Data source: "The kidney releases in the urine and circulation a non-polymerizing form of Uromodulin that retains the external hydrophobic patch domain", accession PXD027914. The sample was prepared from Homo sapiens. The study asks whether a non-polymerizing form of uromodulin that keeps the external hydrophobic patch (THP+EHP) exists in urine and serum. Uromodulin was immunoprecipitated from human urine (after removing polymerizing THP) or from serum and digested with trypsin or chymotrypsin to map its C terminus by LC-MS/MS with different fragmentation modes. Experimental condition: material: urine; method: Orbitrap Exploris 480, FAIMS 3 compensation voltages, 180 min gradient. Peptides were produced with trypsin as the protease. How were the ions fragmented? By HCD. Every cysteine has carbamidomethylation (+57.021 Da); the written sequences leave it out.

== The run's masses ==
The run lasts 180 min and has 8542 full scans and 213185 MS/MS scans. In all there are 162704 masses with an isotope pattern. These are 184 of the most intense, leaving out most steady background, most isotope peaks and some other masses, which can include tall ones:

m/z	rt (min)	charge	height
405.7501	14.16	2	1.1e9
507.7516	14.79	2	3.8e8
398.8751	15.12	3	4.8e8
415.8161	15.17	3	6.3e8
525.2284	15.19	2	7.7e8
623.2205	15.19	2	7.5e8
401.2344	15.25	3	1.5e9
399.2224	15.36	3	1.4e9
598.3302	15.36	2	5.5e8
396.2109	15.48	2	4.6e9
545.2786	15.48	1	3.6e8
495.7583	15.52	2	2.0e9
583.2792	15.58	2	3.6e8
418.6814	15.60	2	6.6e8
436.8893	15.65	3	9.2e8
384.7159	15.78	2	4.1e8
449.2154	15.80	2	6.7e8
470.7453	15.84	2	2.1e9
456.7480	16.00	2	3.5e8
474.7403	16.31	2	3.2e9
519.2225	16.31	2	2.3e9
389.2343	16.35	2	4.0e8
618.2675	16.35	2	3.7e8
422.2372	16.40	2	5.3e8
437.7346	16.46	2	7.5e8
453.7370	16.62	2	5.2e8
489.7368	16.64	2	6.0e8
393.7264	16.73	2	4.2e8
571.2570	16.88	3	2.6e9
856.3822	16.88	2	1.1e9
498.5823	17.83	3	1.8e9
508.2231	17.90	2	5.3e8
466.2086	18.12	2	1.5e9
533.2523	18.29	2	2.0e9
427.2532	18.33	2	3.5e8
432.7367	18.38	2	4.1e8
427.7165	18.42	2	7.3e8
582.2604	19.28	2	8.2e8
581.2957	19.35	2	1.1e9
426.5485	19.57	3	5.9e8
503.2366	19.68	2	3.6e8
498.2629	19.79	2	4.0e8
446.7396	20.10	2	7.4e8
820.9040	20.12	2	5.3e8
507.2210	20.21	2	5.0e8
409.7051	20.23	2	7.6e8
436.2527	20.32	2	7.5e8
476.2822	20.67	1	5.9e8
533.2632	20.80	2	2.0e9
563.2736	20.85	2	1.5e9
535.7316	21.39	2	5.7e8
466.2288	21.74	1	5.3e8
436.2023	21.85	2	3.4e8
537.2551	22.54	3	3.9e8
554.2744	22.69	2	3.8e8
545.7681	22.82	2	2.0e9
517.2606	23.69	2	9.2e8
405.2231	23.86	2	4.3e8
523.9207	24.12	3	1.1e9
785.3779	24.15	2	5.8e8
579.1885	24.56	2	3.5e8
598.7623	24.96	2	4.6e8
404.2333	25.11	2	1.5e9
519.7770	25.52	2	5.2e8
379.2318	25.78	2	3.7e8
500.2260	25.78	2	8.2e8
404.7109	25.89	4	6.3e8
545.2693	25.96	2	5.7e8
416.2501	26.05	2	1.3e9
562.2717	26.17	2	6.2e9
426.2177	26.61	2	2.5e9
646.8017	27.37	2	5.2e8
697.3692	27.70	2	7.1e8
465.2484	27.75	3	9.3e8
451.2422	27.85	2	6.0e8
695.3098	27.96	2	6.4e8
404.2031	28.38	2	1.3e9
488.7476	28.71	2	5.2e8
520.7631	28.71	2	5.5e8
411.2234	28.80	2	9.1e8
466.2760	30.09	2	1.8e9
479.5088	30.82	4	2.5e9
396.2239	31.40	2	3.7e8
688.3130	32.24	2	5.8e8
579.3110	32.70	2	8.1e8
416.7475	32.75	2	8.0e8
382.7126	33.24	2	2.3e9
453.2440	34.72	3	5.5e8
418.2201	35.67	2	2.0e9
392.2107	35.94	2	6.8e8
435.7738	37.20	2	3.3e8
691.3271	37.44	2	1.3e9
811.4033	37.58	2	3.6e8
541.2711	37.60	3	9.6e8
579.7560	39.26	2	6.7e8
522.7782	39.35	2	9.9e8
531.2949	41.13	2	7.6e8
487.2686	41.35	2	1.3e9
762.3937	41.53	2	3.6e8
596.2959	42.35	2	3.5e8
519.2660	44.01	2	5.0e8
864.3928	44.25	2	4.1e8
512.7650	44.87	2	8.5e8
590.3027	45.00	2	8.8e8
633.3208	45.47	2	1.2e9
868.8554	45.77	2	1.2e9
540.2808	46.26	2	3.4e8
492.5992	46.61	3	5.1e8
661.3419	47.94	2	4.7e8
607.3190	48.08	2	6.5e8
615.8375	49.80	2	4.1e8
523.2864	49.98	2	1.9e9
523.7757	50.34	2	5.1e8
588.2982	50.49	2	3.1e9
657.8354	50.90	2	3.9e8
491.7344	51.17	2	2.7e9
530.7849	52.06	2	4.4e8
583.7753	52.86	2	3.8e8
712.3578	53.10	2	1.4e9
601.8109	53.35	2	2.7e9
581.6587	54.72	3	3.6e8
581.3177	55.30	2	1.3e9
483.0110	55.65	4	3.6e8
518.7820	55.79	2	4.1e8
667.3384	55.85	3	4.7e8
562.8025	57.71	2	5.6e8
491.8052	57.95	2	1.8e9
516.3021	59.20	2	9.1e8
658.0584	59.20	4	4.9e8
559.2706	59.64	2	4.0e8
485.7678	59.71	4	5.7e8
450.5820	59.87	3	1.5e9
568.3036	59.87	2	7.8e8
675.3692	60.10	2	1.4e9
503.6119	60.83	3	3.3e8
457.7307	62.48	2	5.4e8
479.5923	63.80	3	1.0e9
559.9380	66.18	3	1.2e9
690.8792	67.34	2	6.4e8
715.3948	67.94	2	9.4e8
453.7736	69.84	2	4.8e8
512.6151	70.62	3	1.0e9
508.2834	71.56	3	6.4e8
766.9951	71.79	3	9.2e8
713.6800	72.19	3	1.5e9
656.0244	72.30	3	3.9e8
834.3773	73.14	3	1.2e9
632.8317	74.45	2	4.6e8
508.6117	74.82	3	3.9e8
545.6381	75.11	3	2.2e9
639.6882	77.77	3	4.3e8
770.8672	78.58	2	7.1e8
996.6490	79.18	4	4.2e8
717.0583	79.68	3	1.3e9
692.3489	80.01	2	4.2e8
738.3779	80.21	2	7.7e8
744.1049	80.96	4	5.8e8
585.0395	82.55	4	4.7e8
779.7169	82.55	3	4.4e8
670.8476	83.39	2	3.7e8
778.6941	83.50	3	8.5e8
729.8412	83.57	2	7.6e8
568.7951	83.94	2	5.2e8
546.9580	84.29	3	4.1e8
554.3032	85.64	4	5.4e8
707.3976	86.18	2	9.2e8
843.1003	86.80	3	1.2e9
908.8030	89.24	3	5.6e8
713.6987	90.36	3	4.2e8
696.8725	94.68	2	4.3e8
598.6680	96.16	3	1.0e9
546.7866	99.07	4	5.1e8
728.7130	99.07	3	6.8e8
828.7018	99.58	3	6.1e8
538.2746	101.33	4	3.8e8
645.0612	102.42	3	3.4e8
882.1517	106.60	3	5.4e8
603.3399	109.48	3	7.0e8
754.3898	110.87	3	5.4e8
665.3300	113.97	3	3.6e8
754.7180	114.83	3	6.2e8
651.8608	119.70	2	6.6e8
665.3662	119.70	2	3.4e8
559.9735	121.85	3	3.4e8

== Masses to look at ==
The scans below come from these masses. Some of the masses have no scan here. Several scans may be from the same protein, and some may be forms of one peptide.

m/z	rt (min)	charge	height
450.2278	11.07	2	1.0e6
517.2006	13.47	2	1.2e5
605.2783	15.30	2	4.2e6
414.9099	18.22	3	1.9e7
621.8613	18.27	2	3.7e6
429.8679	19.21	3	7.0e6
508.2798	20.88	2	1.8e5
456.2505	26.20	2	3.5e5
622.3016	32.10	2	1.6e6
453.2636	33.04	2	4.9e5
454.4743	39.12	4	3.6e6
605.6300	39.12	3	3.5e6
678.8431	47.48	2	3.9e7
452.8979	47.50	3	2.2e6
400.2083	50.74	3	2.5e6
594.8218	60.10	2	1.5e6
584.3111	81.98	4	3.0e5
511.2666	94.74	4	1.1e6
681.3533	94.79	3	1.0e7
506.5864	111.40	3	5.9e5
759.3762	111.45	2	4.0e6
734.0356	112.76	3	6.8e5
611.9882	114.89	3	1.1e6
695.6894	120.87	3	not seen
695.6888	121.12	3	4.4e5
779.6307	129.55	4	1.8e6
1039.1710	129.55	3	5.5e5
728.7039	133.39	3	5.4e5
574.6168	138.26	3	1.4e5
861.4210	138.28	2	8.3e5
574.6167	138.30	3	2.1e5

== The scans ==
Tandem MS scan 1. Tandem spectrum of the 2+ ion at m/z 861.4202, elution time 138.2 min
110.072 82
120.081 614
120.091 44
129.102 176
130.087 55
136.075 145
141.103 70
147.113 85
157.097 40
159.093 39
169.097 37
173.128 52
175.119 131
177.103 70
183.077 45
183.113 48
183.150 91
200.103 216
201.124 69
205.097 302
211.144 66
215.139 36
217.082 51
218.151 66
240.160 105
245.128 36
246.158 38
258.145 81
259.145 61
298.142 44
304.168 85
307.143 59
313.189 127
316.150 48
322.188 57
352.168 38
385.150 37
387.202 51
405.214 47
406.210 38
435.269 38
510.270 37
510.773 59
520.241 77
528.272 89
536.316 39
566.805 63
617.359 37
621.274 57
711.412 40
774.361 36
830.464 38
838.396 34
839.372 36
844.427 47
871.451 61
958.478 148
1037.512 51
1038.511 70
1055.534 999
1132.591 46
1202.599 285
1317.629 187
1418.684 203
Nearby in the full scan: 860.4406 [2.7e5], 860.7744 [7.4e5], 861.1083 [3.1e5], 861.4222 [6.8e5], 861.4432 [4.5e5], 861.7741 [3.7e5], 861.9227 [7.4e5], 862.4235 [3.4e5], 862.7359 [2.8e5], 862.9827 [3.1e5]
Best candidate: FGVTDFPSCYLLFR [confident]
Source protein: Sulfhydryl oxidase 1 (QSOX1, O00391)
Peak identities: 175.119 y1 +R, 322.188 y2 +F, 435.269 y3 +L, 711.412 y5 +YL, 871.451 y6 +C, 958.478 y7 +S, 1055.534 y8 +P, 528.272 y8²⁺, 1202.599 y9 +F, 1317.629 y10 +D, 1418.684 y11 +T, 205.097 b2 +FG, 304.168 b3 +V, 405.214 b4 +T, 520.241 b5 +D, 1038.511 y8-NH3, 387.202 b4-H2O, 177.103 a2, 129.102 internal-GV-CO, 157.097 internal-GV, 173.128 internal-VT-CO, 183.113 internal-VT-H2O, 201.124 internal-VT, 217.082 internal-TD, 245.128 internal-FP, 258.145 internal-GVT, 298.142 internal-VTD-H2O, 316.150 internal-VTD, 621.274 internal-PSCYL, 120.081 imm F, 136.075 imm Y

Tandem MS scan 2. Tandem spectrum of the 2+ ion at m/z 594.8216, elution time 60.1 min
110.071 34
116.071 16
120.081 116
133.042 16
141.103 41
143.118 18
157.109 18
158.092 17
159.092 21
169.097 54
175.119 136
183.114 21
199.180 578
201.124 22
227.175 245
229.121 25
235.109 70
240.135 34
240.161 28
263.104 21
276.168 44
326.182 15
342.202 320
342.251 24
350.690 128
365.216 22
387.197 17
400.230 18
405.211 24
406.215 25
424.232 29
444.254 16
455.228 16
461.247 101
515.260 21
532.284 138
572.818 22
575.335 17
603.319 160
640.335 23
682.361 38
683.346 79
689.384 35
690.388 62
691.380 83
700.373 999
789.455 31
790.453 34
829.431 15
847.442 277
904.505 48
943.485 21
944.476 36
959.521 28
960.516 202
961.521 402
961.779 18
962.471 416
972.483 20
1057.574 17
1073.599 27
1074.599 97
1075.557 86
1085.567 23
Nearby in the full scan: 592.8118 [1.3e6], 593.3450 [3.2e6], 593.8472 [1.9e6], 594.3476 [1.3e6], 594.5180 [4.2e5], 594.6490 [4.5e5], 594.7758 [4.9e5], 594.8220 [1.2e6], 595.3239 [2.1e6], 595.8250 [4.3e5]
Best candidate: ILDFPAAGSAAR [confident]
Source protein: Sulfhydryl oxidase 1 (QSOX1, O00391)
Peak identities: 175.119 y1 +R, 461.247 y5, 532.284 y6 +A, 603.319 y7 +A, 700.373 y8 +P, 350.690 y8²⁺, 847.442 y9 +F, 962.471 y10 +D, 1075.557 y11 +L, 227.175 b2 +IL, 342.202 b3 +D, 943.485 b10, 157.109 y1-H2O, 158.092 y1-NH3, 387.197 y4-NH3, 515.260 y6-NH3, 682.361 y8-H2O, 683.346 y8-NH3, 829.431 y9-H2O, 199.180 a2, 141.103 internal-PA-CO, 169.097 internal-PA, 201.124 internal-LD-CO, 229.121 internal-LD, 235.109 internal-DF-CO, 240.135 internal-PAA, 263.104 internal-DF, 455.228 internal-PAAGSA, 120.081 imm F

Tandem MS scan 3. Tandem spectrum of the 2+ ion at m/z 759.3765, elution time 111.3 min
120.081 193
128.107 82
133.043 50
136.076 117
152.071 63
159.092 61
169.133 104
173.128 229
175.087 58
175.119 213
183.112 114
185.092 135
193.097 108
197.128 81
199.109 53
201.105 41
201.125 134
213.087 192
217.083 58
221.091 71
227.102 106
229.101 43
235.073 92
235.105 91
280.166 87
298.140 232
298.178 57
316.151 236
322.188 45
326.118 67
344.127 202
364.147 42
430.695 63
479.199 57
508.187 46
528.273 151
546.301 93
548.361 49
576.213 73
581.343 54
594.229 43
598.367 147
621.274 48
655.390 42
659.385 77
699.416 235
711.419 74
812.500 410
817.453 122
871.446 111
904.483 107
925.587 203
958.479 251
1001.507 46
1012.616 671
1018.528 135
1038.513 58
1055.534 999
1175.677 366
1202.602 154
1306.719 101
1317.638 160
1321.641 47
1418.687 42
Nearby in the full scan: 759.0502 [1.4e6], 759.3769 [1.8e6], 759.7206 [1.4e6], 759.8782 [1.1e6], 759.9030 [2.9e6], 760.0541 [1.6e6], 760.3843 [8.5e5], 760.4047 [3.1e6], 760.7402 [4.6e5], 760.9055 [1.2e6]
Compared with scan 1, this peptide measures about 204.09 Da lighter. Shared peaks include that scan's y5, y6, y7, y8, y8²⁺, y9, y10 and y11. Shifted by that mass: scan 1's b4 to 201.125 (b2 here), b5 to 316.151 (b3 here).
Best candidate: VTDFPSCYLLFR [confident]
Source protein: Sulfhydryl oxidase 1 (QSOX1, O00391)
Peak identities: 175.119 y1 +R, 322.188 y2 +F, 548.361 y4 +LL, 711.419 y5 +Y, 871.446 y6 +C, 958.479 y7 +S, 1055.534 y8 +P, 528.273 y8²⁺, 1202.602 y9 +F, 1317.638 y10 +D, 1418.687 y11 +T, 201.125 b2 +VT, 316.151 b3 +D, 1038.513 y8-NH3, 183.112 b2-H2O, 298.140 b3-H2O, 173.128 a2, 185.092 internal-PS, 217.083 internal-TD, 508.187 internal-PSCY, 621.274 internal-PSCYL, 120.081 imm F, 133.043 imm C(cam), 136.076 imm Y

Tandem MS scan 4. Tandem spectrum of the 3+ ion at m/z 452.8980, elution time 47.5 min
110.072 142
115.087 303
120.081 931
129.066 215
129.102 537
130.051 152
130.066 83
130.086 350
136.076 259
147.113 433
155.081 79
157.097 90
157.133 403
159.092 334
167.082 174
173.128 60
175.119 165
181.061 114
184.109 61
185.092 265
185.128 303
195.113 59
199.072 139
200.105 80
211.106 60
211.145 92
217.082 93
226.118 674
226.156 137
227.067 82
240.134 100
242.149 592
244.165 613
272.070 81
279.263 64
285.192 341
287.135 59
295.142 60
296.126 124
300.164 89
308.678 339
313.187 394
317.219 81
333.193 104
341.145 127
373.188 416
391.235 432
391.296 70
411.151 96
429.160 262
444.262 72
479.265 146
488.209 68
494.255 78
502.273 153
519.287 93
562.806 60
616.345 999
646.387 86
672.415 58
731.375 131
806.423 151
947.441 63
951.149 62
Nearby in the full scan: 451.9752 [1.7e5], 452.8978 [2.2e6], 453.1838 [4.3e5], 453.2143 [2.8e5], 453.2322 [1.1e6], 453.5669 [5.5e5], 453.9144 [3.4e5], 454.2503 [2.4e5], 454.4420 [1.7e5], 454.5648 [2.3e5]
Best candidate: LAGAPSEDPQFPK [confident]
Source protein: Sulfhydryl oxidase 1 (QSOX1, O00391)
Peak identities: 147.113 y1 +K, 244.165 y2 +P, 391.235 y3 +F, 519.287 y4 +Q, 616.345 y5 +P, 308.678 y5²⁺, 731.375 y6 +D, 947.441 y8 +SE, 185.128 b2 +LA, 242.149 b3 +G, 313.187 b4 +A, 129.102 y1-H2O, 130.086 y1-NH3, 226.156 y2-H2O, 502.273 y4-NH3, 300.164 y5-NH3²⁺, 479.265 b6-H2O, 157.133 a2, 285.192 a4, 129.066 internal-AG, 157.097 internal-PS-CO, 167.082 internal-PS-H2O, 185.092 internal-PS, 199.072 internal-SE-H2O, 200.105 internal-AGA, 217.082 internal-SE, 226.118 internal-PQ, 341.145 internal-DPQ, 373.188 internal-PQF, 429.160 internal-PSED, 120.081 imm F

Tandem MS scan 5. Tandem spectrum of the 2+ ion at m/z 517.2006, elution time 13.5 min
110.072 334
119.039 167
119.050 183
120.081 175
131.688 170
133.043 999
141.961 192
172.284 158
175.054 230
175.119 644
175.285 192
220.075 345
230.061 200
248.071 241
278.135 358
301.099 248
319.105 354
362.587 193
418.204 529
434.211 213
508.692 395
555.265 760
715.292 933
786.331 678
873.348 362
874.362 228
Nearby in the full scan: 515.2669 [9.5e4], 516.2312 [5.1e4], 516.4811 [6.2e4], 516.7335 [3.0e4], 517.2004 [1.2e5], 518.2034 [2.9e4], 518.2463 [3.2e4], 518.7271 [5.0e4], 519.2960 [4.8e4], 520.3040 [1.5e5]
Best candidate: CSACHNER [confident]
Source protein: Sulfhydryl oxidase 1 (QSOX1, O00391)
Peak identities: 175.119 y1 +R, 418.204 y3 +NE, 555.265 y4 +H, 278.135 y4²⁺, 715.292 y5 +C, 786.331 y6 +A, 248.071 b2 +CS, 319.105 b3 +A, 230.061 b2-H2O, 301.099 b3-H2O, 133.043 a1, 220.075 a2, 508.692 precursor-NH3²⁺, 110.072 imm H

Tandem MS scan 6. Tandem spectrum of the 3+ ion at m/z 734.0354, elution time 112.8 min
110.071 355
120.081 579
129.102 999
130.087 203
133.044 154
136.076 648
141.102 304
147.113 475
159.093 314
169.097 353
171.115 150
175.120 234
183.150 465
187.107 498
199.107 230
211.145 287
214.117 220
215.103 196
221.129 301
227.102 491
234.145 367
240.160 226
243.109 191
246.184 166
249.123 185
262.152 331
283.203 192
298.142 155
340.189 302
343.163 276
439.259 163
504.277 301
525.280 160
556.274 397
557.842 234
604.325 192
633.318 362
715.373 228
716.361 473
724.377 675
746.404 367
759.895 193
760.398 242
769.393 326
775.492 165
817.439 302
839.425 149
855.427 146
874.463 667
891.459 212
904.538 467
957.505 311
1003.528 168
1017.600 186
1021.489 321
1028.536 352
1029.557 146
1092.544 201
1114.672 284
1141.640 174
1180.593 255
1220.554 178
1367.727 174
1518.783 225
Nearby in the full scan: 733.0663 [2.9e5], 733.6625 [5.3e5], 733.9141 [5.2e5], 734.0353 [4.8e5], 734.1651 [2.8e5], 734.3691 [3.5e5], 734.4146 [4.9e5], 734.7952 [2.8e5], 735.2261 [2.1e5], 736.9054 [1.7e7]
Best candidate: DVQNVAAAPELAM(+15.99)GALELESR [confident]
Source protein: Sulfhydryl oxidase 1 (QSOX1, O00391)
Peak identities: 175.120 y1 +R, 262.152 y2 +S, 504.277 y4 +LE, 633.318 y5 +E, 746.404 y6 +L, 817.439 y7 +A, 874.463 y8 +G, 1021.489 y9 +M(+15.99), 1092.544 y10 +A, 716.361 y13²⁺ +PEL, 215.103 b2 +DV, 343.163 b3 +Q, 556.274 b5 +NV, 769.393 b8 +AAA, 957.505 y9-CH4SO, 1028.536 y10-CH4SO, 187.107 a2, 214.117 internal-AAA, 298.142 internal-APE, 340.189 internal-PEL

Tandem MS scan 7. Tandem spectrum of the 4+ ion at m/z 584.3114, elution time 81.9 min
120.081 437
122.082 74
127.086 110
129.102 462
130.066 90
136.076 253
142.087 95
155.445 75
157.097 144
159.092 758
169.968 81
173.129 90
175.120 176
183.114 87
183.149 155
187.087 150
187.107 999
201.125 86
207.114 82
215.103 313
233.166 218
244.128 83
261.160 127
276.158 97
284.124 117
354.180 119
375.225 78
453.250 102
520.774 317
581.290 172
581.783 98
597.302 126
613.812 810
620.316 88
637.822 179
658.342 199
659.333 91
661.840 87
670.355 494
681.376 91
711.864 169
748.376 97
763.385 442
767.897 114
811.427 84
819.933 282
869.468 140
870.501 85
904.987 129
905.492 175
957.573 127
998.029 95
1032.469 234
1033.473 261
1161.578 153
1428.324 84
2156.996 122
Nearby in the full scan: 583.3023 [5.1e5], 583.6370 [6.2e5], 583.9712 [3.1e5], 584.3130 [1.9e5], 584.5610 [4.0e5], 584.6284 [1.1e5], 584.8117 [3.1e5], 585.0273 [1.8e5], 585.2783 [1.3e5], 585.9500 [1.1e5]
Best candidate: VGSPNAAVLWLWSSHNRVNAR [confident]
Source protein: Sulfhydryl oxidase 1 (QSOX1, O00391)
Peak identities: 175.120 y1 +R, 520.774 y9²⁺, 613.812 y10²⁺ +W, 670.355 y11²⁺ +L, 763.385 y12²⁺ +W, 819.933 y13²⁺ +L, 869.468 y14²⁺ +V, 904.987 y15²⁺ +A, 157.097 b2 +VG, 244.128 b3 +S, 597.302 b7, 661.840 y11-NH3²⁺, 811.427 y13-NH3²⁺, 129.102 a2, 354.180 internal-PNAA, 159.092 imm W, 905.492 y15²⁺ M+1

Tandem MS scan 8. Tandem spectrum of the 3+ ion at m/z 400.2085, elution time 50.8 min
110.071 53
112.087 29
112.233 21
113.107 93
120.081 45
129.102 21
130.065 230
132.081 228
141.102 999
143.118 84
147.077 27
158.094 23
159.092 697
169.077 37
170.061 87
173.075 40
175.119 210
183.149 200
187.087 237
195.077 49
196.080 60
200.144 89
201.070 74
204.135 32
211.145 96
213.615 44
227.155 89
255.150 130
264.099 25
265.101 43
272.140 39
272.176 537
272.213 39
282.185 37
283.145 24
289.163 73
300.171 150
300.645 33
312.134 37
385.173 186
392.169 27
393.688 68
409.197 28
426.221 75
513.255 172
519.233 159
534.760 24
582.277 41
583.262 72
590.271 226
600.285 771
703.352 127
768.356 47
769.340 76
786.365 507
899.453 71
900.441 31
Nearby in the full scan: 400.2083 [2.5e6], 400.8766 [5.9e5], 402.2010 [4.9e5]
Best candidate: LWLWSSHNR [confident]
Source protein: Sulfhydryl oxidase 1 (QSOX1, O00391)
Peak identities: 175.119 y1 +R, 289.163 y2 +N, 426.221 y3 +H, 213.615 y3²⁺, 513.255 y4 +S, 600.285 y5 +S, 300.645 y5²⁺, 786.365 y6 +W, 393.688 y6²⁺, 899.453 y7 +L, 300.171 b2 +LW, 158.094 y1-NH3, 409.197 y3-NH3, 582.277 y5-H2O, 583.262 y5-NH3, 768.356 y6-H2O, 769.340 y6-NH3, 385.173 y6-NH3²⁺, 534.760 y8-NH3²⁺, 272.176 a2, 312.134 internal-SSH, 110.071 imm H, 112.087 imm R-NH3, 159.092 imm W

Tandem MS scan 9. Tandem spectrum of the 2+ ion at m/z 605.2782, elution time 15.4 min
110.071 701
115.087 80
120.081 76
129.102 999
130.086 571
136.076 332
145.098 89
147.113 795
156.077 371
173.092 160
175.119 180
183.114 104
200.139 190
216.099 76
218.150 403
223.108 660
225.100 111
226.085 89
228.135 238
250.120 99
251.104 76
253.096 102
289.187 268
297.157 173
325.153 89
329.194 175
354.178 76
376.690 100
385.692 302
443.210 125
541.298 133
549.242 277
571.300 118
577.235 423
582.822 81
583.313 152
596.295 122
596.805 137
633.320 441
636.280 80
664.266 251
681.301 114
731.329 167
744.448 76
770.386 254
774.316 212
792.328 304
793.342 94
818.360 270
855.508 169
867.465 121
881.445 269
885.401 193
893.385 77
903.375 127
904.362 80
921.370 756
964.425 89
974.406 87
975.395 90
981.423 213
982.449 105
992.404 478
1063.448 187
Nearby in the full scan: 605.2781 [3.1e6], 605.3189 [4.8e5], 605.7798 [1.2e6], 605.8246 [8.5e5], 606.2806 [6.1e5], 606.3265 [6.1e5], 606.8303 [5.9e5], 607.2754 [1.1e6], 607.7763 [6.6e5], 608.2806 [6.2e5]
Best candidate: (-17.03)-QNVDHSQEAAK [confident]
Source protein: Sulfhydryl oxidase 1 (QSOX1, O00391)
Peak identities: 147.113 y1 +K, 218.150 y2 +A, 289.187 y3 +A, 633.320 y6 +SQE, 770.386 y7 +H, 385.692 y7²⁺, 885.401 y8 +D, 443.210 y8²⁺, 226.085 b2 +(-17.03)-QN, 325.153 b3 +V, 577.235 b5 +DH, 664.266 b6 +S, 792.328 b7 +Q, 921.370 b8 +E, 992.404 b9 +A, 1063.448 b10 +A, 129.102 y1-H2O, 130.086 y1-NH3, 200.139 y2-H2O, 376.690 y7-H2O²⁺, 774.316 b7-H2O, 903.375 b8-H2O, 974.406 b9-H2O, 975.395 b9-NH3, 297.157 a3, 549.242 a5, 216.099 internal-SQ, 225.100 internal-HS, 253.096 internal-DH, 110.071 imm H

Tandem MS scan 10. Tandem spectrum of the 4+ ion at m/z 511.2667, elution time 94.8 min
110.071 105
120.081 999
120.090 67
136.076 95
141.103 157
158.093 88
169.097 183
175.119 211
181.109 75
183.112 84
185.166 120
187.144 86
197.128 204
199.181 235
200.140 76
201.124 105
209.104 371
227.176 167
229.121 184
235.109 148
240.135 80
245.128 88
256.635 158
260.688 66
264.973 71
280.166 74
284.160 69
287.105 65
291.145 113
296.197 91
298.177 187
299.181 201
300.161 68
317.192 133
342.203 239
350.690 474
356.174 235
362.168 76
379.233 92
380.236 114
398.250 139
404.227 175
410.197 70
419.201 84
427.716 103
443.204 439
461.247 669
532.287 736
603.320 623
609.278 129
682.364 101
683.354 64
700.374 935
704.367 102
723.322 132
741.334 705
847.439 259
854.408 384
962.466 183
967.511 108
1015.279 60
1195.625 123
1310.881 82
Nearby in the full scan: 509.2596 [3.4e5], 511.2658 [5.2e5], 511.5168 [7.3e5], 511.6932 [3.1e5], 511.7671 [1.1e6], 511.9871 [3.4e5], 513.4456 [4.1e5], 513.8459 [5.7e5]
Compared with scan 2, this peptide measures about 853.41 Da heavier. The peaks in common include scan 2's y1, y5, y6, y7, y8, y8²⁺, y9 and y10. Shifted by that mass: that scan's b3 to 1195.625 (b11 here).
Best candidate: AHFSPSNIILDFPAAGSAAR [confident]
Source protein: Sulfhydryl oxidase 1 (QSOX1, O00391)
Peak identities: 175.119 y1 +R, 317.192 y3 +AA, 404.227 y4 +S, 461.247 y5 +G, 532.287 y6 +A, 603.320 y7 +A, 700.374 y8 +P, 350.690 y8²⁺, 847.439 y9 +F, 962.466 y10 +D, 209.104 b2 +AH, 356.174 b3 +F, 443.204 b4 +S, 741.334 b7 +PSN, 854.408 b8 +I, 427.716 b8²⁺, 967.511 b9 +I, 1195.625 b11 +LD, 158.093 y1-NH3, 299.181 y3-H2O, 300.161 y3-NH3, 682.364 y8-H2O, 683.354 y8-NH3, 609.278 b6-H2O, 723.322 b7-H2O, 362.168 b7-H2O²⁺, 419.201 b8-NH3²⁺, 181.109 a2, 141.103 internal-PA-CO, 169.097 internal-PA, 199.181 internal-II-CO, 201.124 internal-LD-CO, 227.176 internal-II, 229.121 internal-LD, 235.109 internal-FS, 240.135 internal-PAA, 245.128 internal-FP, 342.203 internal-ILD, 110.071 imm H, 120.081 imm F

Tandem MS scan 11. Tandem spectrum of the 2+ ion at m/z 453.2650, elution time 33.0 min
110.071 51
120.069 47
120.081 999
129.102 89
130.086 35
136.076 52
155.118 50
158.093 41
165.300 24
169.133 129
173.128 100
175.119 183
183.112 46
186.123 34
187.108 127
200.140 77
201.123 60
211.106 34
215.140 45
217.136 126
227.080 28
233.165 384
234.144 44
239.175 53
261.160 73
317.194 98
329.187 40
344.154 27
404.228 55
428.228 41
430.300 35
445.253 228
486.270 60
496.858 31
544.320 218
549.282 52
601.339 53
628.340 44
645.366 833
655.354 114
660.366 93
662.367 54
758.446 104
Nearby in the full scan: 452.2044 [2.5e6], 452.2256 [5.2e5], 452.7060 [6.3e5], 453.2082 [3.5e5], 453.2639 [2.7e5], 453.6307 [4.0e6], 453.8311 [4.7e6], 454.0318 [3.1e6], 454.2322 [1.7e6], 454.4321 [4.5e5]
Best candidate: FLTVQAAR [confident]
Source protein: Sulfhydryl oxidase 1 (QSOX1, O00391)
Peak identities: 175.119 y1 +R, 317.194 y3 +AA, 445.253 y4 +Q, 544.320 y5 +V, 645.366 y6 +T, 758.446 y7 +L, 261.160 b2 +FL, 660.366 b6, 158.093 y1-NH3, 428.228 y4-NH3, 628.340 y6-NH3, 233.165 a2, 173.128 internal-TV-CO, 183.112 internal-TV-H2O, 201.123 internal-TV, 215.140 internal-LT, 120.081 imm F

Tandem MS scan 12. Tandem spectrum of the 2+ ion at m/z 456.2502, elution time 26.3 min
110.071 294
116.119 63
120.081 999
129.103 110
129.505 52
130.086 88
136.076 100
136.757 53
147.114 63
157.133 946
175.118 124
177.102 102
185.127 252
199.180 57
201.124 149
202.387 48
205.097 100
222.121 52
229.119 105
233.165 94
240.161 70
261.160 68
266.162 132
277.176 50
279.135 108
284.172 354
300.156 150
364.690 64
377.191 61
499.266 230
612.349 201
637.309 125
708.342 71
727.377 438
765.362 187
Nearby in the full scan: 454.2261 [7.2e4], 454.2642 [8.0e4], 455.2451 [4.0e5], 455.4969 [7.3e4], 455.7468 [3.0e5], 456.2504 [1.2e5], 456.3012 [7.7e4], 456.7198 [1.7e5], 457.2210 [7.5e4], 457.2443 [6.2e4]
Best candidate: ALDLSQHK [confident]
Source protein: Sulfhydryl oxidase 1 (QSOX1, O00391)
Peak identities: 147.114 y1 +K, 284.172 y2 +H, 499.266 y4 +SQ, 612.349 y5 +L, 727.377 y6 +D, 185.127 b2 +AL, 300.156 b3 +D, 129.103 y1-H2O, 130.086 y1-NH3, 266.162 y2-H2O, 157.133 a2, 201.124 internal-LS, 229.119 internal-LD, 110.071 imm H

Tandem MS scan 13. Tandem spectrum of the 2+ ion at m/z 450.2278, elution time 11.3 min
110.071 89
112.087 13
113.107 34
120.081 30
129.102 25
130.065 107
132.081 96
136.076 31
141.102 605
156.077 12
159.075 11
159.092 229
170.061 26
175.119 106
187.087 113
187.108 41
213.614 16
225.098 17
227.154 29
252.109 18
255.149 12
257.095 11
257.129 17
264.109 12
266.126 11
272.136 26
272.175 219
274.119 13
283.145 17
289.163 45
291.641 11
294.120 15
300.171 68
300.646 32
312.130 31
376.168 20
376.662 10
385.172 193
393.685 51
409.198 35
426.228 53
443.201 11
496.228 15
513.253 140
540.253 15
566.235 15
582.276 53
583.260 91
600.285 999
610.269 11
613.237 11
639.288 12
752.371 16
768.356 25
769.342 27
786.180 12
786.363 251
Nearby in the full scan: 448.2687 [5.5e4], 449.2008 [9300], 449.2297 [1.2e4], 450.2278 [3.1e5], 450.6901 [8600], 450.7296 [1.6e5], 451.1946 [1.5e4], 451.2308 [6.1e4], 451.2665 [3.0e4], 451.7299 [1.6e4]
Against scan 8, this peptide measures about 299.16 Da lighter. Recurring here: scan 8's b2, y1, y2, y4, y5, y5²⁺, y6 and y6²⁺.
Best candidate: LWSSHNR [confident]
Source protein: Sulfhydryl oxidase 1 (QSOX1, O00391)
Peak identities: 175.119 y1 +R, 289.163 y2 +N, 513.253 y4 +SH, 257.129 y4²⁺, 600.285 y5 +S, 300.646 y5²⁺, 786.363 y6 +W, 393.685 y6²⁺, 300.171 b2 +LW, 272.136 y2-NH3, 409.198 y3-NH3, 496.228 y4-NH3, 582.276 y5-H2O, 583.260 y5-NH3, 291.641 y5-H2O²⁺, 768.356 y6-H2O, 769.342 y6-NH3, 385.172 y6-NH3²⁺, 272.175 a2, 225.098 internal-SH, 252.109 internal-HN, 274.119 internal-WS, 294.120 internal-SSH-H2O, 312.130 internal-SSH, 110.071 imm H, 112.087 imm R-NH3, 159.092 imm W

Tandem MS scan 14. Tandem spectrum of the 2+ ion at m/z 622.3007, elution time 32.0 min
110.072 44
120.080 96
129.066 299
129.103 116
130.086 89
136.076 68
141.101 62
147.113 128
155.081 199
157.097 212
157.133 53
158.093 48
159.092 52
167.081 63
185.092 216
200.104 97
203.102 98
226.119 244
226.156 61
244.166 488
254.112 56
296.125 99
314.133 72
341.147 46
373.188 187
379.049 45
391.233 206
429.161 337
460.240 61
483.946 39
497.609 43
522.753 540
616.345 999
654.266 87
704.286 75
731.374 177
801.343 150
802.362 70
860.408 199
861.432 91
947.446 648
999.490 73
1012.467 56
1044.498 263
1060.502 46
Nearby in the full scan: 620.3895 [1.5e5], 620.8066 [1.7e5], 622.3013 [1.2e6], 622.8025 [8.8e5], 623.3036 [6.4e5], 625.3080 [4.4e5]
Against scan 4, the neutral mass is about 113.09 Da lighter. Recurring here: scan 4's y1, y2, y3, y5, y6 and y8. Shifted by that mass: scan 4's b3 to 129.066 (b2 here), b4 to 200.104 (b3 here).
Best candidate: AGAPSEDPQFPK [confident]
Source protein: Sulfhydryl oxidase 1 (QSOX1, O00391)
Peak identities: 147.113 y1 +K, 244.166 y2 +P, 391.233 y3 +F, 616.345 y5 +PQ, 731.374 y6 +D, 860.408 y7 +E, 947.446 y8 +S, 1044.498 y9 +P, 522.753 y9²⁺, 129.066 b2 +AG, 200.104 b3 +A, 129.103 y1-H2O, 130.086 y1-NH3, 226.156 y2-H2O, 157.097 internal-PS-CO, 167.081 internal-PS-H2O, 185.092 internal-PS, 226.119 internal-PQ, 296.125 internal-PSE-H2O, 314.133 internal-PSE, 341.147 internal-DPQ, 373.188 internal-PQF, 429.161 internal-PSED, 120.080 imm F

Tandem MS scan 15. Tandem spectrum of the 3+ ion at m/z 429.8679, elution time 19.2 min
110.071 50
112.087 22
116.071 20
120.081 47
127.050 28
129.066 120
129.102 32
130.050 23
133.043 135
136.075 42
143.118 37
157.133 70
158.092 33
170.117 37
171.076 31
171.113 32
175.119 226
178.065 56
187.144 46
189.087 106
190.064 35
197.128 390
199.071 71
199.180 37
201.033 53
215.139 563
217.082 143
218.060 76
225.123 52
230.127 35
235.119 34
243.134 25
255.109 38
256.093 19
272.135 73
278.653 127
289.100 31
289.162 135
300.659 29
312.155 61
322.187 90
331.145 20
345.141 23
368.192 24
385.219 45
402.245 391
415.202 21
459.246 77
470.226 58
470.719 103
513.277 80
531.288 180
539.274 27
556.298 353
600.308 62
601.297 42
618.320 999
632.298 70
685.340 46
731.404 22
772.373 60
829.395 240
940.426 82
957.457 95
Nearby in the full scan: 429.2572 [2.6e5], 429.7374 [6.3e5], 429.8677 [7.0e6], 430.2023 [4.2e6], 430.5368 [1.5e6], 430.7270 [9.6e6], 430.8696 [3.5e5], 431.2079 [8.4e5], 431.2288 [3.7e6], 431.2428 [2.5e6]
Best candidate: IGCQGSEPHFR [confident]
Source protein: Sulfhydryl oxidase 1 (QSOX1, O00391)
Peak identities: 175.119 y1 +R, 322.187 y2 +F, 459.246 y3 +H, 230.127 y3²⁺, 556.298 y4 +P, 278.653 y4²⁺, 685.340 y5 +E, 772.373 y6 +S, 829.395 y7 +G, 415.202 y7²⁺, 957.457 y8 +Q, 171.113 b2 +IG, 331.145 b3 +C, 158.092 y1-NH3, 539.274 y4-NH3, 940.426 y8-NH3, 470.226 y8-H2O²⁺, 470.719 y8-NH3²⁺, 143.118 a2, 110.071 imm H, 112.087 imm R-NH3, 120.081 imm F, 133.043 imm C(cam)

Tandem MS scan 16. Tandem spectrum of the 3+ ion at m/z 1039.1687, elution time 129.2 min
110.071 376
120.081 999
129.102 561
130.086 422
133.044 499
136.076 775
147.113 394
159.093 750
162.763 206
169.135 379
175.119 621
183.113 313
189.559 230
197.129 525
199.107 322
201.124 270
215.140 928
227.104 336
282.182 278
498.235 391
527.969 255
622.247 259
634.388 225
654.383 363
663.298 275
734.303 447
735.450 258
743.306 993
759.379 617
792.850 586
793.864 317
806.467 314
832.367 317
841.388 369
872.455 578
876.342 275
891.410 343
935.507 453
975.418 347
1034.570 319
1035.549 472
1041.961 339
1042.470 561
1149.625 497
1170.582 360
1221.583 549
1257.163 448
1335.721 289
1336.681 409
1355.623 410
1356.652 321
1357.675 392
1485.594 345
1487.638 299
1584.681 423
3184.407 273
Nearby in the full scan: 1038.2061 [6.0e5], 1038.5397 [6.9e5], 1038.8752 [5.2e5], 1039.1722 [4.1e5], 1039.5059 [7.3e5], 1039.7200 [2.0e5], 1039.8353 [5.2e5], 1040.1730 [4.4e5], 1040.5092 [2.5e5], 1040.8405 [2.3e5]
Best candidate: ELCSACHNERLDVPVWDVEATLNFLK [fairly confident]
Source protein: Sulfhydryl oxidase 1 (QSOX1, O00391)
Peak identities: 147.113 y1 +K, 634.388 y5, 735.450 y6 +T, 806.467 y7 +A, 935.507 y8 +E, 1034.570 y9 +V, 1149.625 y10 +D, 1485.594 b12, 743.306 b12²⁺, 1584.681 b13 +V, 792.850 b13²⁺, 841.388 b14²⁺ +P, 129.102 y1-H2O, 130.086 y1-NH3, 734.303 b12-H2O²⁺, 832.367 b14-H2O²⁺, 975.418 b16-NH3²⁺, 215.140 a2, 197.129 internal-VP, 498.235 internal-PVWD, 110.071 imm H, 120.081 imm F, 159.093 imm W

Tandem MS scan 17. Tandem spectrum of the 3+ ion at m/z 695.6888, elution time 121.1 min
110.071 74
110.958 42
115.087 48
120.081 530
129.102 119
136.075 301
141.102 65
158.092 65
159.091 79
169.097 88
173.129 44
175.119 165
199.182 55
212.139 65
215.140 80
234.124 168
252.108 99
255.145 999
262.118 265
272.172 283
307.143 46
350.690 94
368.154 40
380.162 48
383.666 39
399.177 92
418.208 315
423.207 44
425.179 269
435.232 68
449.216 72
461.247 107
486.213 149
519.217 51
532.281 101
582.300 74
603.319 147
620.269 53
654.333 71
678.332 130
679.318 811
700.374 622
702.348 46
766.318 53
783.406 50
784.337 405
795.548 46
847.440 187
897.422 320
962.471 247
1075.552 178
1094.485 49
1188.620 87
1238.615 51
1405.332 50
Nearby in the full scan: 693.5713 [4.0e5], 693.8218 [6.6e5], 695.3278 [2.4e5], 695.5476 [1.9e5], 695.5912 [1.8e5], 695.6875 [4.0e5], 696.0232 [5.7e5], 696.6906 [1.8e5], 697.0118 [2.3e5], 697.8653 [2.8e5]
Against scan 10, the neutral mass is about 43.01 Da heavier. The peaks in common include scan 10's y1, y5, y6, y7, y8, y8²⁺, y9 and y10. Moved by the same mass: that scan's b2 to 252.108, b3 to 399.177, b4 to 486.213, b7 to 784.337, b8 to 897.422.
Best candidate: (+43.01)-AHFSPSNIILDFPAAGSAAR [fairly confident]
Source protein: Sulfhydryl oxidase 1 (QSOX1, O00391)
Peak identities: 175.119 y1 +R, 461.247 y5, 532.281 y6 +A, 603.319 y7 +A, 700.374 y8 +P, 350.690 y8²⁺, 847.440 y9 +F, 962.471 y10 +D, 1075.552 y11 +L, 252.108 b2 +(+43.01)-AH, 399.177 b3 +F, 486.213 b4 +S, 784.337 b7 +PSN, 897.422 b8 +I, 449.216 b8²⁺, 1238.615 b11 +ILD, 158.092 y1-NH3, 383.666 b7-H2O²⁺, 141.102 internal-PA-CO, 169.097 internal-PA, 110.071 imm H, 120.081 imm F

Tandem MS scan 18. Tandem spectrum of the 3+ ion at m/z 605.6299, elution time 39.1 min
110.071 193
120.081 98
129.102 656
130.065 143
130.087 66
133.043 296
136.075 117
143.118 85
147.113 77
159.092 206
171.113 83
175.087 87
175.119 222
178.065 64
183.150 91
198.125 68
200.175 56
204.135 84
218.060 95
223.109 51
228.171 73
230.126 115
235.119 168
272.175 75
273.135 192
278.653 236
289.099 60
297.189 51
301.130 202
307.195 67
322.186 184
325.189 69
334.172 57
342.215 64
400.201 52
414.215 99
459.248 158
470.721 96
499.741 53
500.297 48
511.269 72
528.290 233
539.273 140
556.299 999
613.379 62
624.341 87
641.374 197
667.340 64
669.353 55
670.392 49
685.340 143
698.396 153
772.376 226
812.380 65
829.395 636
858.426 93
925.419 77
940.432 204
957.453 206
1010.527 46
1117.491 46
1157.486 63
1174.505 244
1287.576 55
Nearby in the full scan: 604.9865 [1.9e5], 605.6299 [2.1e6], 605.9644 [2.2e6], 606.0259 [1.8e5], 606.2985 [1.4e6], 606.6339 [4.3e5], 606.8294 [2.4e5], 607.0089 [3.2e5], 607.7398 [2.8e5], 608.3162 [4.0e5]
Against scan 15, this peptide measures about 527.29 Da heavier. The peaks in common include that scan's y3, y3²⁺, y4, y4²⁺, y5, y6, y7 and y8. Moved by the same mass: that scan's b2 to 698.396 (b6 here), b3 to 858.426 (b7 here).
Best candidate: KVNWIGCQGSEPHFR [confident]
Source protein: Sulfhydryl oxidase 1 (QSOX1, O00391)
Peak identities: 175.119 y1 +R, 322.186 y2 +F, 459.248 y3 +H, 230.126 y3²⁺, 556.299 y4 +P, 278.653 y4²⁺, 685.340 y5 +E, 772.376 y6 +S, 829.395 y7 +G, 957.453 y8 +Q, 1117.491 y9 +C, 1174.505 y10 +G, 1287.576 y11 +I, 228.171 b2 +KV, 342.215 b3 +N, 528.290 b4 +W, 641.374 b5 +I, 698.396 b6 +G, 858.426 b7 +C, 539.273 y4-NH3, 667.340 y5-H2O, 334.172 y5-H2O²⁺, 812.380 y7-NH3, 940.432 y8-NH3, 470.721 y8-NH3²⁺, 1157.486 y10-NH3, 325.189 b3-NH3, 511.269 b4-NH3, 624.341 b5-NH3, 200.175 a2, 500.297 a4, 613.379 a5, 143.118 internal-IG-CO, 171.113 internal-IG, 218.060 internal-GC, 235.119 internal-PH, 273.135 internal-NW-CO, 289.099 internal-CQ, 301.130 internal-NW, 400.201 internal-VNW, 414.215 internal-NWI, 110.071 imm H, 120.081 imm F, 133.043 imm C(cam), 159.092 imm W

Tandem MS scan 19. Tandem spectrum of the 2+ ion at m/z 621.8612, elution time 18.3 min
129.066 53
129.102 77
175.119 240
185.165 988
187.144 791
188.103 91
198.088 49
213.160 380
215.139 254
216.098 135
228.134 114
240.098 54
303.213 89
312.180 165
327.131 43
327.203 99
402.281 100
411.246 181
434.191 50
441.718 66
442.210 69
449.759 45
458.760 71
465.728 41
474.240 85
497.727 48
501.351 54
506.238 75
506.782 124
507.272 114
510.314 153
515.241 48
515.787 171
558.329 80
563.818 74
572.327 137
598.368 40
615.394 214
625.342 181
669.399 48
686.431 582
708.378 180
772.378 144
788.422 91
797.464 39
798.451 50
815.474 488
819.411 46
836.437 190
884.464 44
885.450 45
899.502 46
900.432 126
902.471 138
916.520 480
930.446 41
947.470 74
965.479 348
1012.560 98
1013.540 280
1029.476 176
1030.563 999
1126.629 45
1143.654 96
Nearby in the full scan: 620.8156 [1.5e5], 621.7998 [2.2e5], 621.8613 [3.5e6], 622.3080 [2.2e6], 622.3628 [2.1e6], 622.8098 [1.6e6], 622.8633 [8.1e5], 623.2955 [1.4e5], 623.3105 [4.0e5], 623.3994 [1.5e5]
Best candidate: VLNTEANVVRK [confident]
Source protein: Sulfhydryl oxidase 1 (QSOX1, O00391)
Peak identities: 303.213 y2 +RK, 402.281 y3 +V, 501.351 y4 +V, 615.394 y5 +N, 686.431 y6 +A, 815.474 y7 +E, 916.520 y8 +T, 458.760 y8²⁺, 1030.563 y9 +N, 515.787 y9²⁺, 1143.654 y10 +L, 572.327 y10²⁺, 213.160 b2 +VL, 327.203 b3 +N, 129.102 y1-H2O, 598.368 y5-NH3, 669.399 y6-NH3, 797.464 y7-H2O, 798.451 y7-NH3, 899.502 y8-NH3, 449.759 y8-H2O²⁺, 1012.560 y9-H2O, 1013.540 y9-NH3, 506.782 y9-H2O²⁺, 507.272 y9-NH3²⁺, 1126.629 y10-NH3, 563.818 y10-NH3²⁺, 185.165 a2, 188.103 internal-NT-CO, 198.088 internal-NT-H2O, 216.098 internal-NT, 228.134 internal-LN

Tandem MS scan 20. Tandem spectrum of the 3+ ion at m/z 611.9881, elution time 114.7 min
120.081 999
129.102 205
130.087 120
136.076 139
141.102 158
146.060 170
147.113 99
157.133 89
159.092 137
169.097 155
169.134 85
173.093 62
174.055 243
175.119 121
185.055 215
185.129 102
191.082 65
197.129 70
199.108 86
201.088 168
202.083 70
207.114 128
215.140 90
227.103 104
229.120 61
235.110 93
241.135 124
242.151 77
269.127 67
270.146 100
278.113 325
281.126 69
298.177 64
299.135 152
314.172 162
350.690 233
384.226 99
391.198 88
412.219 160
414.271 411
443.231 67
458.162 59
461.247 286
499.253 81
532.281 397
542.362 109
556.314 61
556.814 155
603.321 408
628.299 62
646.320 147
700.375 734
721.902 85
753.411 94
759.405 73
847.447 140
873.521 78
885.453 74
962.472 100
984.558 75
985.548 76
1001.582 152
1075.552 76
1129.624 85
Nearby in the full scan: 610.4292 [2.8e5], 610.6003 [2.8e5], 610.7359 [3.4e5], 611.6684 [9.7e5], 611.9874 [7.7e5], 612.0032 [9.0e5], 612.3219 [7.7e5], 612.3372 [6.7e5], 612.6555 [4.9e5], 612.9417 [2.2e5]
Against scan 10, this peptide measures about 208.10 Da lighter. Recurring here: that scan's y1, y5, y6, y7, y8, y8²⁺, y9 and y10. Moved by the same mass: that scan's b4 to 235.110 (b2 here), b8 to 646.320 (b6 here), b9 to 759.405 (b7 here).
Best candidate: FSPSNIILDFPAAGSAAR [confident]
Source protein: Sulfhydryl oxidase 1 (QSOX1, O00391)
Peak identities: 175.119 y1 +R, 461.247 y5, 532.281 y6 +A, 603.321 y7 +A, 700.375 y8 +P, 350.690 y8²⁺, 847.447 y9 +F, 962.472 y10 +D, 1075.552 y11 +L, 235.110 b2 +FS, 646.320 b6, 759.405 b7 +I, 207.114 a2, 141.102 internal-PA-CO, 169.097 internal-PA, 202.083 internal-SN, 229.120 internal-LD, 281.126 internal-PSN-H2O, 299.135 internal-PSN, 412.219 internal-PSNI, 120.081 imm F

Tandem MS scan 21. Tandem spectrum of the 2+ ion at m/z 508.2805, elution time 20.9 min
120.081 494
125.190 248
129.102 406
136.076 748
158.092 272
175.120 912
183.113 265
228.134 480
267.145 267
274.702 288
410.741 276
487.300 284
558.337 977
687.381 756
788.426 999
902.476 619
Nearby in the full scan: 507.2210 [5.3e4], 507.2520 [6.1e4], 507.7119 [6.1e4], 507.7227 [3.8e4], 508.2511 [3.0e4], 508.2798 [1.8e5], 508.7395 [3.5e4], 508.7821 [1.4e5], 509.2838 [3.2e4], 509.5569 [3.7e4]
Best candidate: LNTEANVVR [confident]
Source protein: Sulfhydryl oxidase 1 (QSOX1, O00391)
Peak identities: 175.120 y1 +R, 487.300 y4 +NVV, 558.337 y5 +A, 687.381 y6 +E, 788.426 y7 +T, 902.476 y8 +N, 228.134 b2 +LN, 158.092 y1-NH3

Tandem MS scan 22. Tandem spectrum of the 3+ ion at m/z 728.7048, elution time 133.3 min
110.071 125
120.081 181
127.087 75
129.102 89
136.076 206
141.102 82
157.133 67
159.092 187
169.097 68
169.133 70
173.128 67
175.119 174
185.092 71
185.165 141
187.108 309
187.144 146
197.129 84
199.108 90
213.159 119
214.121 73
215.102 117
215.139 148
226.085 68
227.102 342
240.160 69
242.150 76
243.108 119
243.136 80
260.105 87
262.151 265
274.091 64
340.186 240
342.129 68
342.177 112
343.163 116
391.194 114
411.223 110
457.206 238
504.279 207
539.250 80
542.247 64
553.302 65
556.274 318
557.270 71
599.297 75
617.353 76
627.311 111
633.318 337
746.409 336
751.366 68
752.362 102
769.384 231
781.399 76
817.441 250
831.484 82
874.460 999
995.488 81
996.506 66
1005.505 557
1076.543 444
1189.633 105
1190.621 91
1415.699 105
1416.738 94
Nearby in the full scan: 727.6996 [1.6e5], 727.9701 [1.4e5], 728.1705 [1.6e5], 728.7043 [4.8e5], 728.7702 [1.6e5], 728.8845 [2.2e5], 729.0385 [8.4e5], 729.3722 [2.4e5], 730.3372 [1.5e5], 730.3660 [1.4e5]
Relative to scan 6, the neutral mass is about 15.99 Da lighter. Recurring here: scan 6's b8, y1, y2, y4, y5, y6, y7 and y8. Moved by the same mass: that scan's y9 to 1005.505, y10 to 1076.543.
Best candidate: DVQNVAAAPELAMGALELESR [confident]
Source protein: Sulfhydryl oxidase 1 (QSOX1, O00391)
Peak identities: 175.119 y1 +R, 262.151 y2 +S, 391.194 y3 +E, 504.279 y4 +L, 633.318 y5 +E, 746.409 y6 +L, 817.441 y7 +A, 874.460 y8 +G, 1005.505 y9 +M, 1076.543 y10 +A, 1189.633 y11 +L, 1415.699 y13 +PE, 215.102 b2 +DV, 343.163 b3 +Q, 457.206 b4 +N, 556.274 b5 +V, 627.311 b6 +A, 769.384 b8 +AA, 995.488 b10 +PE, 539.250 b5-NH3, 751.366 b8-H2O, 752.362 b8-NH3, 187.108 a2, 141.102 internal-AP-CO, 169.097 internal-AP, 199.108 internal-PE-CO, 214.121 internal-NV, 215.139 internal-EL-CO, 227.102 internal-PE, 242.150 internal-VAA, 243.108 internal-QN, 243.136 internal-EL, 260.105 internal-AMG, 340.186 internal-PEL, 342.177 internal-VQN, 411.223 internal-APEL

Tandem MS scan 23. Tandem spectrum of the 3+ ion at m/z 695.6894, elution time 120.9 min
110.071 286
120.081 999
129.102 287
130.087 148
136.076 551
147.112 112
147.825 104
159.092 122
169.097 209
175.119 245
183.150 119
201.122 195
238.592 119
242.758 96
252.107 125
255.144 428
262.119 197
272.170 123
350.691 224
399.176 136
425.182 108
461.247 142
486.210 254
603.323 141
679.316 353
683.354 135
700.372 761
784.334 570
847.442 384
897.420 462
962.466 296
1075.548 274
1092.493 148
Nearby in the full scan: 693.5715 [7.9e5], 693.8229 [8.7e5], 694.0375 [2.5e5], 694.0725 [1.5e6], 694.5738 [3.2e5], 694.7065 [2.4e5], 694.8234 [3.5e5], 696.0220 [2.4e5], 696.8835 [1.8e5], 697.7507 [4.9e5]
Same precursor as scan 17 and at about the same time. Recurring here: that scan's y1, y5, y7, y8, y8²⁺, y9, y10 and y11.
Best candidate: (+43.01)-AHFSPSNIILDFPAAGSAAR [fairly confident]
Source protein: Sulfhydryl oxidase 1 (QSOX1, O00391)
Peak identities: 175.119 y1 +R, 461.247 y5, 603.323 y7 +AA, 700.372 y8 +P, 350.691 y8²⁺, 847.442 y9 +F, 962.466 y10 +D, 1075.548 y11 +L, 252.107 b2 +(+43.01)-AH, 399.176 b3 +F, 486.210 b4 +S, 784.334 b7 +PSN, 897.420 b8 +I, 683.354 y8-NH3, 169.097 internal-PA, 110.071 imm H, 120.081 imm F

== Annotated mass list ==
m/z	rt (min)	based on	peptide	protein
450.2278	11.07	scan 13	LWSSHNR	QSOX1
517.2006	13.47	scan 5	CSACHNER	QSOX1
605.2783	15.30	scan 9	(-17.03)-QNVDHSQEAAK	QSOX1
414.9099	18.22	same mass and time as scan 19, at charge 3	VLNTEANVVRK	QSOX1
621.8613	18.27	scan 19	VLNTEANVVRK	QSOX1
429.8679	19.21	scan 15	IGCQGSEPHFR	QSOX1
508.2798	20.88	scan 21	LNTEANVVR	QSOX1
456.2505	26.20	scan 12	ALDLSQHK	QSOX1
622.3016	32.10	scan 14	AGAPSEDPQFPK	QSOX1
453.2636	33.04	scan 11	FLTVQAAR	QSOX1
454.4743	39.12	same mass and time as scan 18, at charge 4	KVNWIGCQGSEPHFR	QSOX1
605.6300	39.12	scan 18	KVNWIGCQGSEPHFR	QSOX1
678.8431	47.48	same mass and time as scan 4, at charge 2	LAGAPSEDPQFPK	QSOX1
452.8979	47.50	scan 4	LAGAPSEDPQFPK	QSOX1
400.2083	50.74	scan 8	LWLWSSHNR	QSOX1
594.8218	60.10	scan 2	ILDFPAAGSAAR	QSOX1
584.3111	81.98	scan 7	VGSPNAAVLWLWSSHNRVNAR	QSOX1
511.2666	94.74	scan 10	AHFSPSNIILDFPAAGSAAR	QSOX1
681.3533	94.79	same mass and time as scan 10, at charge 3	AHFSPSNIILDFPAAGSAAR	QSOX1
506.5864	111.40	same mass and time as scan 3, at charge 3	VTDFPSCYLLFR	QSOX1
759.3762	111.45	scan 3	VTDFPSCYLLFR	QSOX1
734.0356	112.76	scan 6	DVQNVAAAPELAM(+15.99)GALELESR	QSOX1
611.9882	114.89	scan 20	FSPSNIILDFPAAGSAAR	QSOX1
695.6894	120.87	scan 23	(+43.01)-AHFSPSNIILDFPAAGSAAR	QSOX1
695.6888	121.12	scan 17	(+43.01)-AHFSPSNIILDFPAAGSAAR	QSOX1
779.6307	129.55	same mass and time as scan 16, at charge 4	ELCSACHNERLDVPVWDVEATLNFLK	QSOX1
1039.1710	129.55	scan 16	ELCSACHNERLDVPVWDVEATLNFLK	QSOX1
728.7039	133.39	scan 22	DVQNVAAAPELAMGALELESR	QSOX1
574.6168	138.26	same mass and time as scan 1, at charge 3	FGVTDFPSCYLLFR	QSOX1
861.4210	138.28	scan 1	FGVTDFPSCYLLFR	QSOX1
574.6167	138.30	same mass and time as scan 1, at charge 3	FGVTDFPSCYLLFR	QSOX1

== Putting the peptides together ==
- Scans 1, 2, 3, 4, 5, 6, 7, 8, 9, 10, 11, 12, 13, 14, 15, 16, 17, 18, 19, 20, 21, 22 and 23: 20 peptides of Sulfhydryl oxidase 1 (QSOX1, O00391). These scans cover residues 204-211, 218-242, 387-401, 413-431, 467-500, 507-552 and 554-574 of its 747 residues.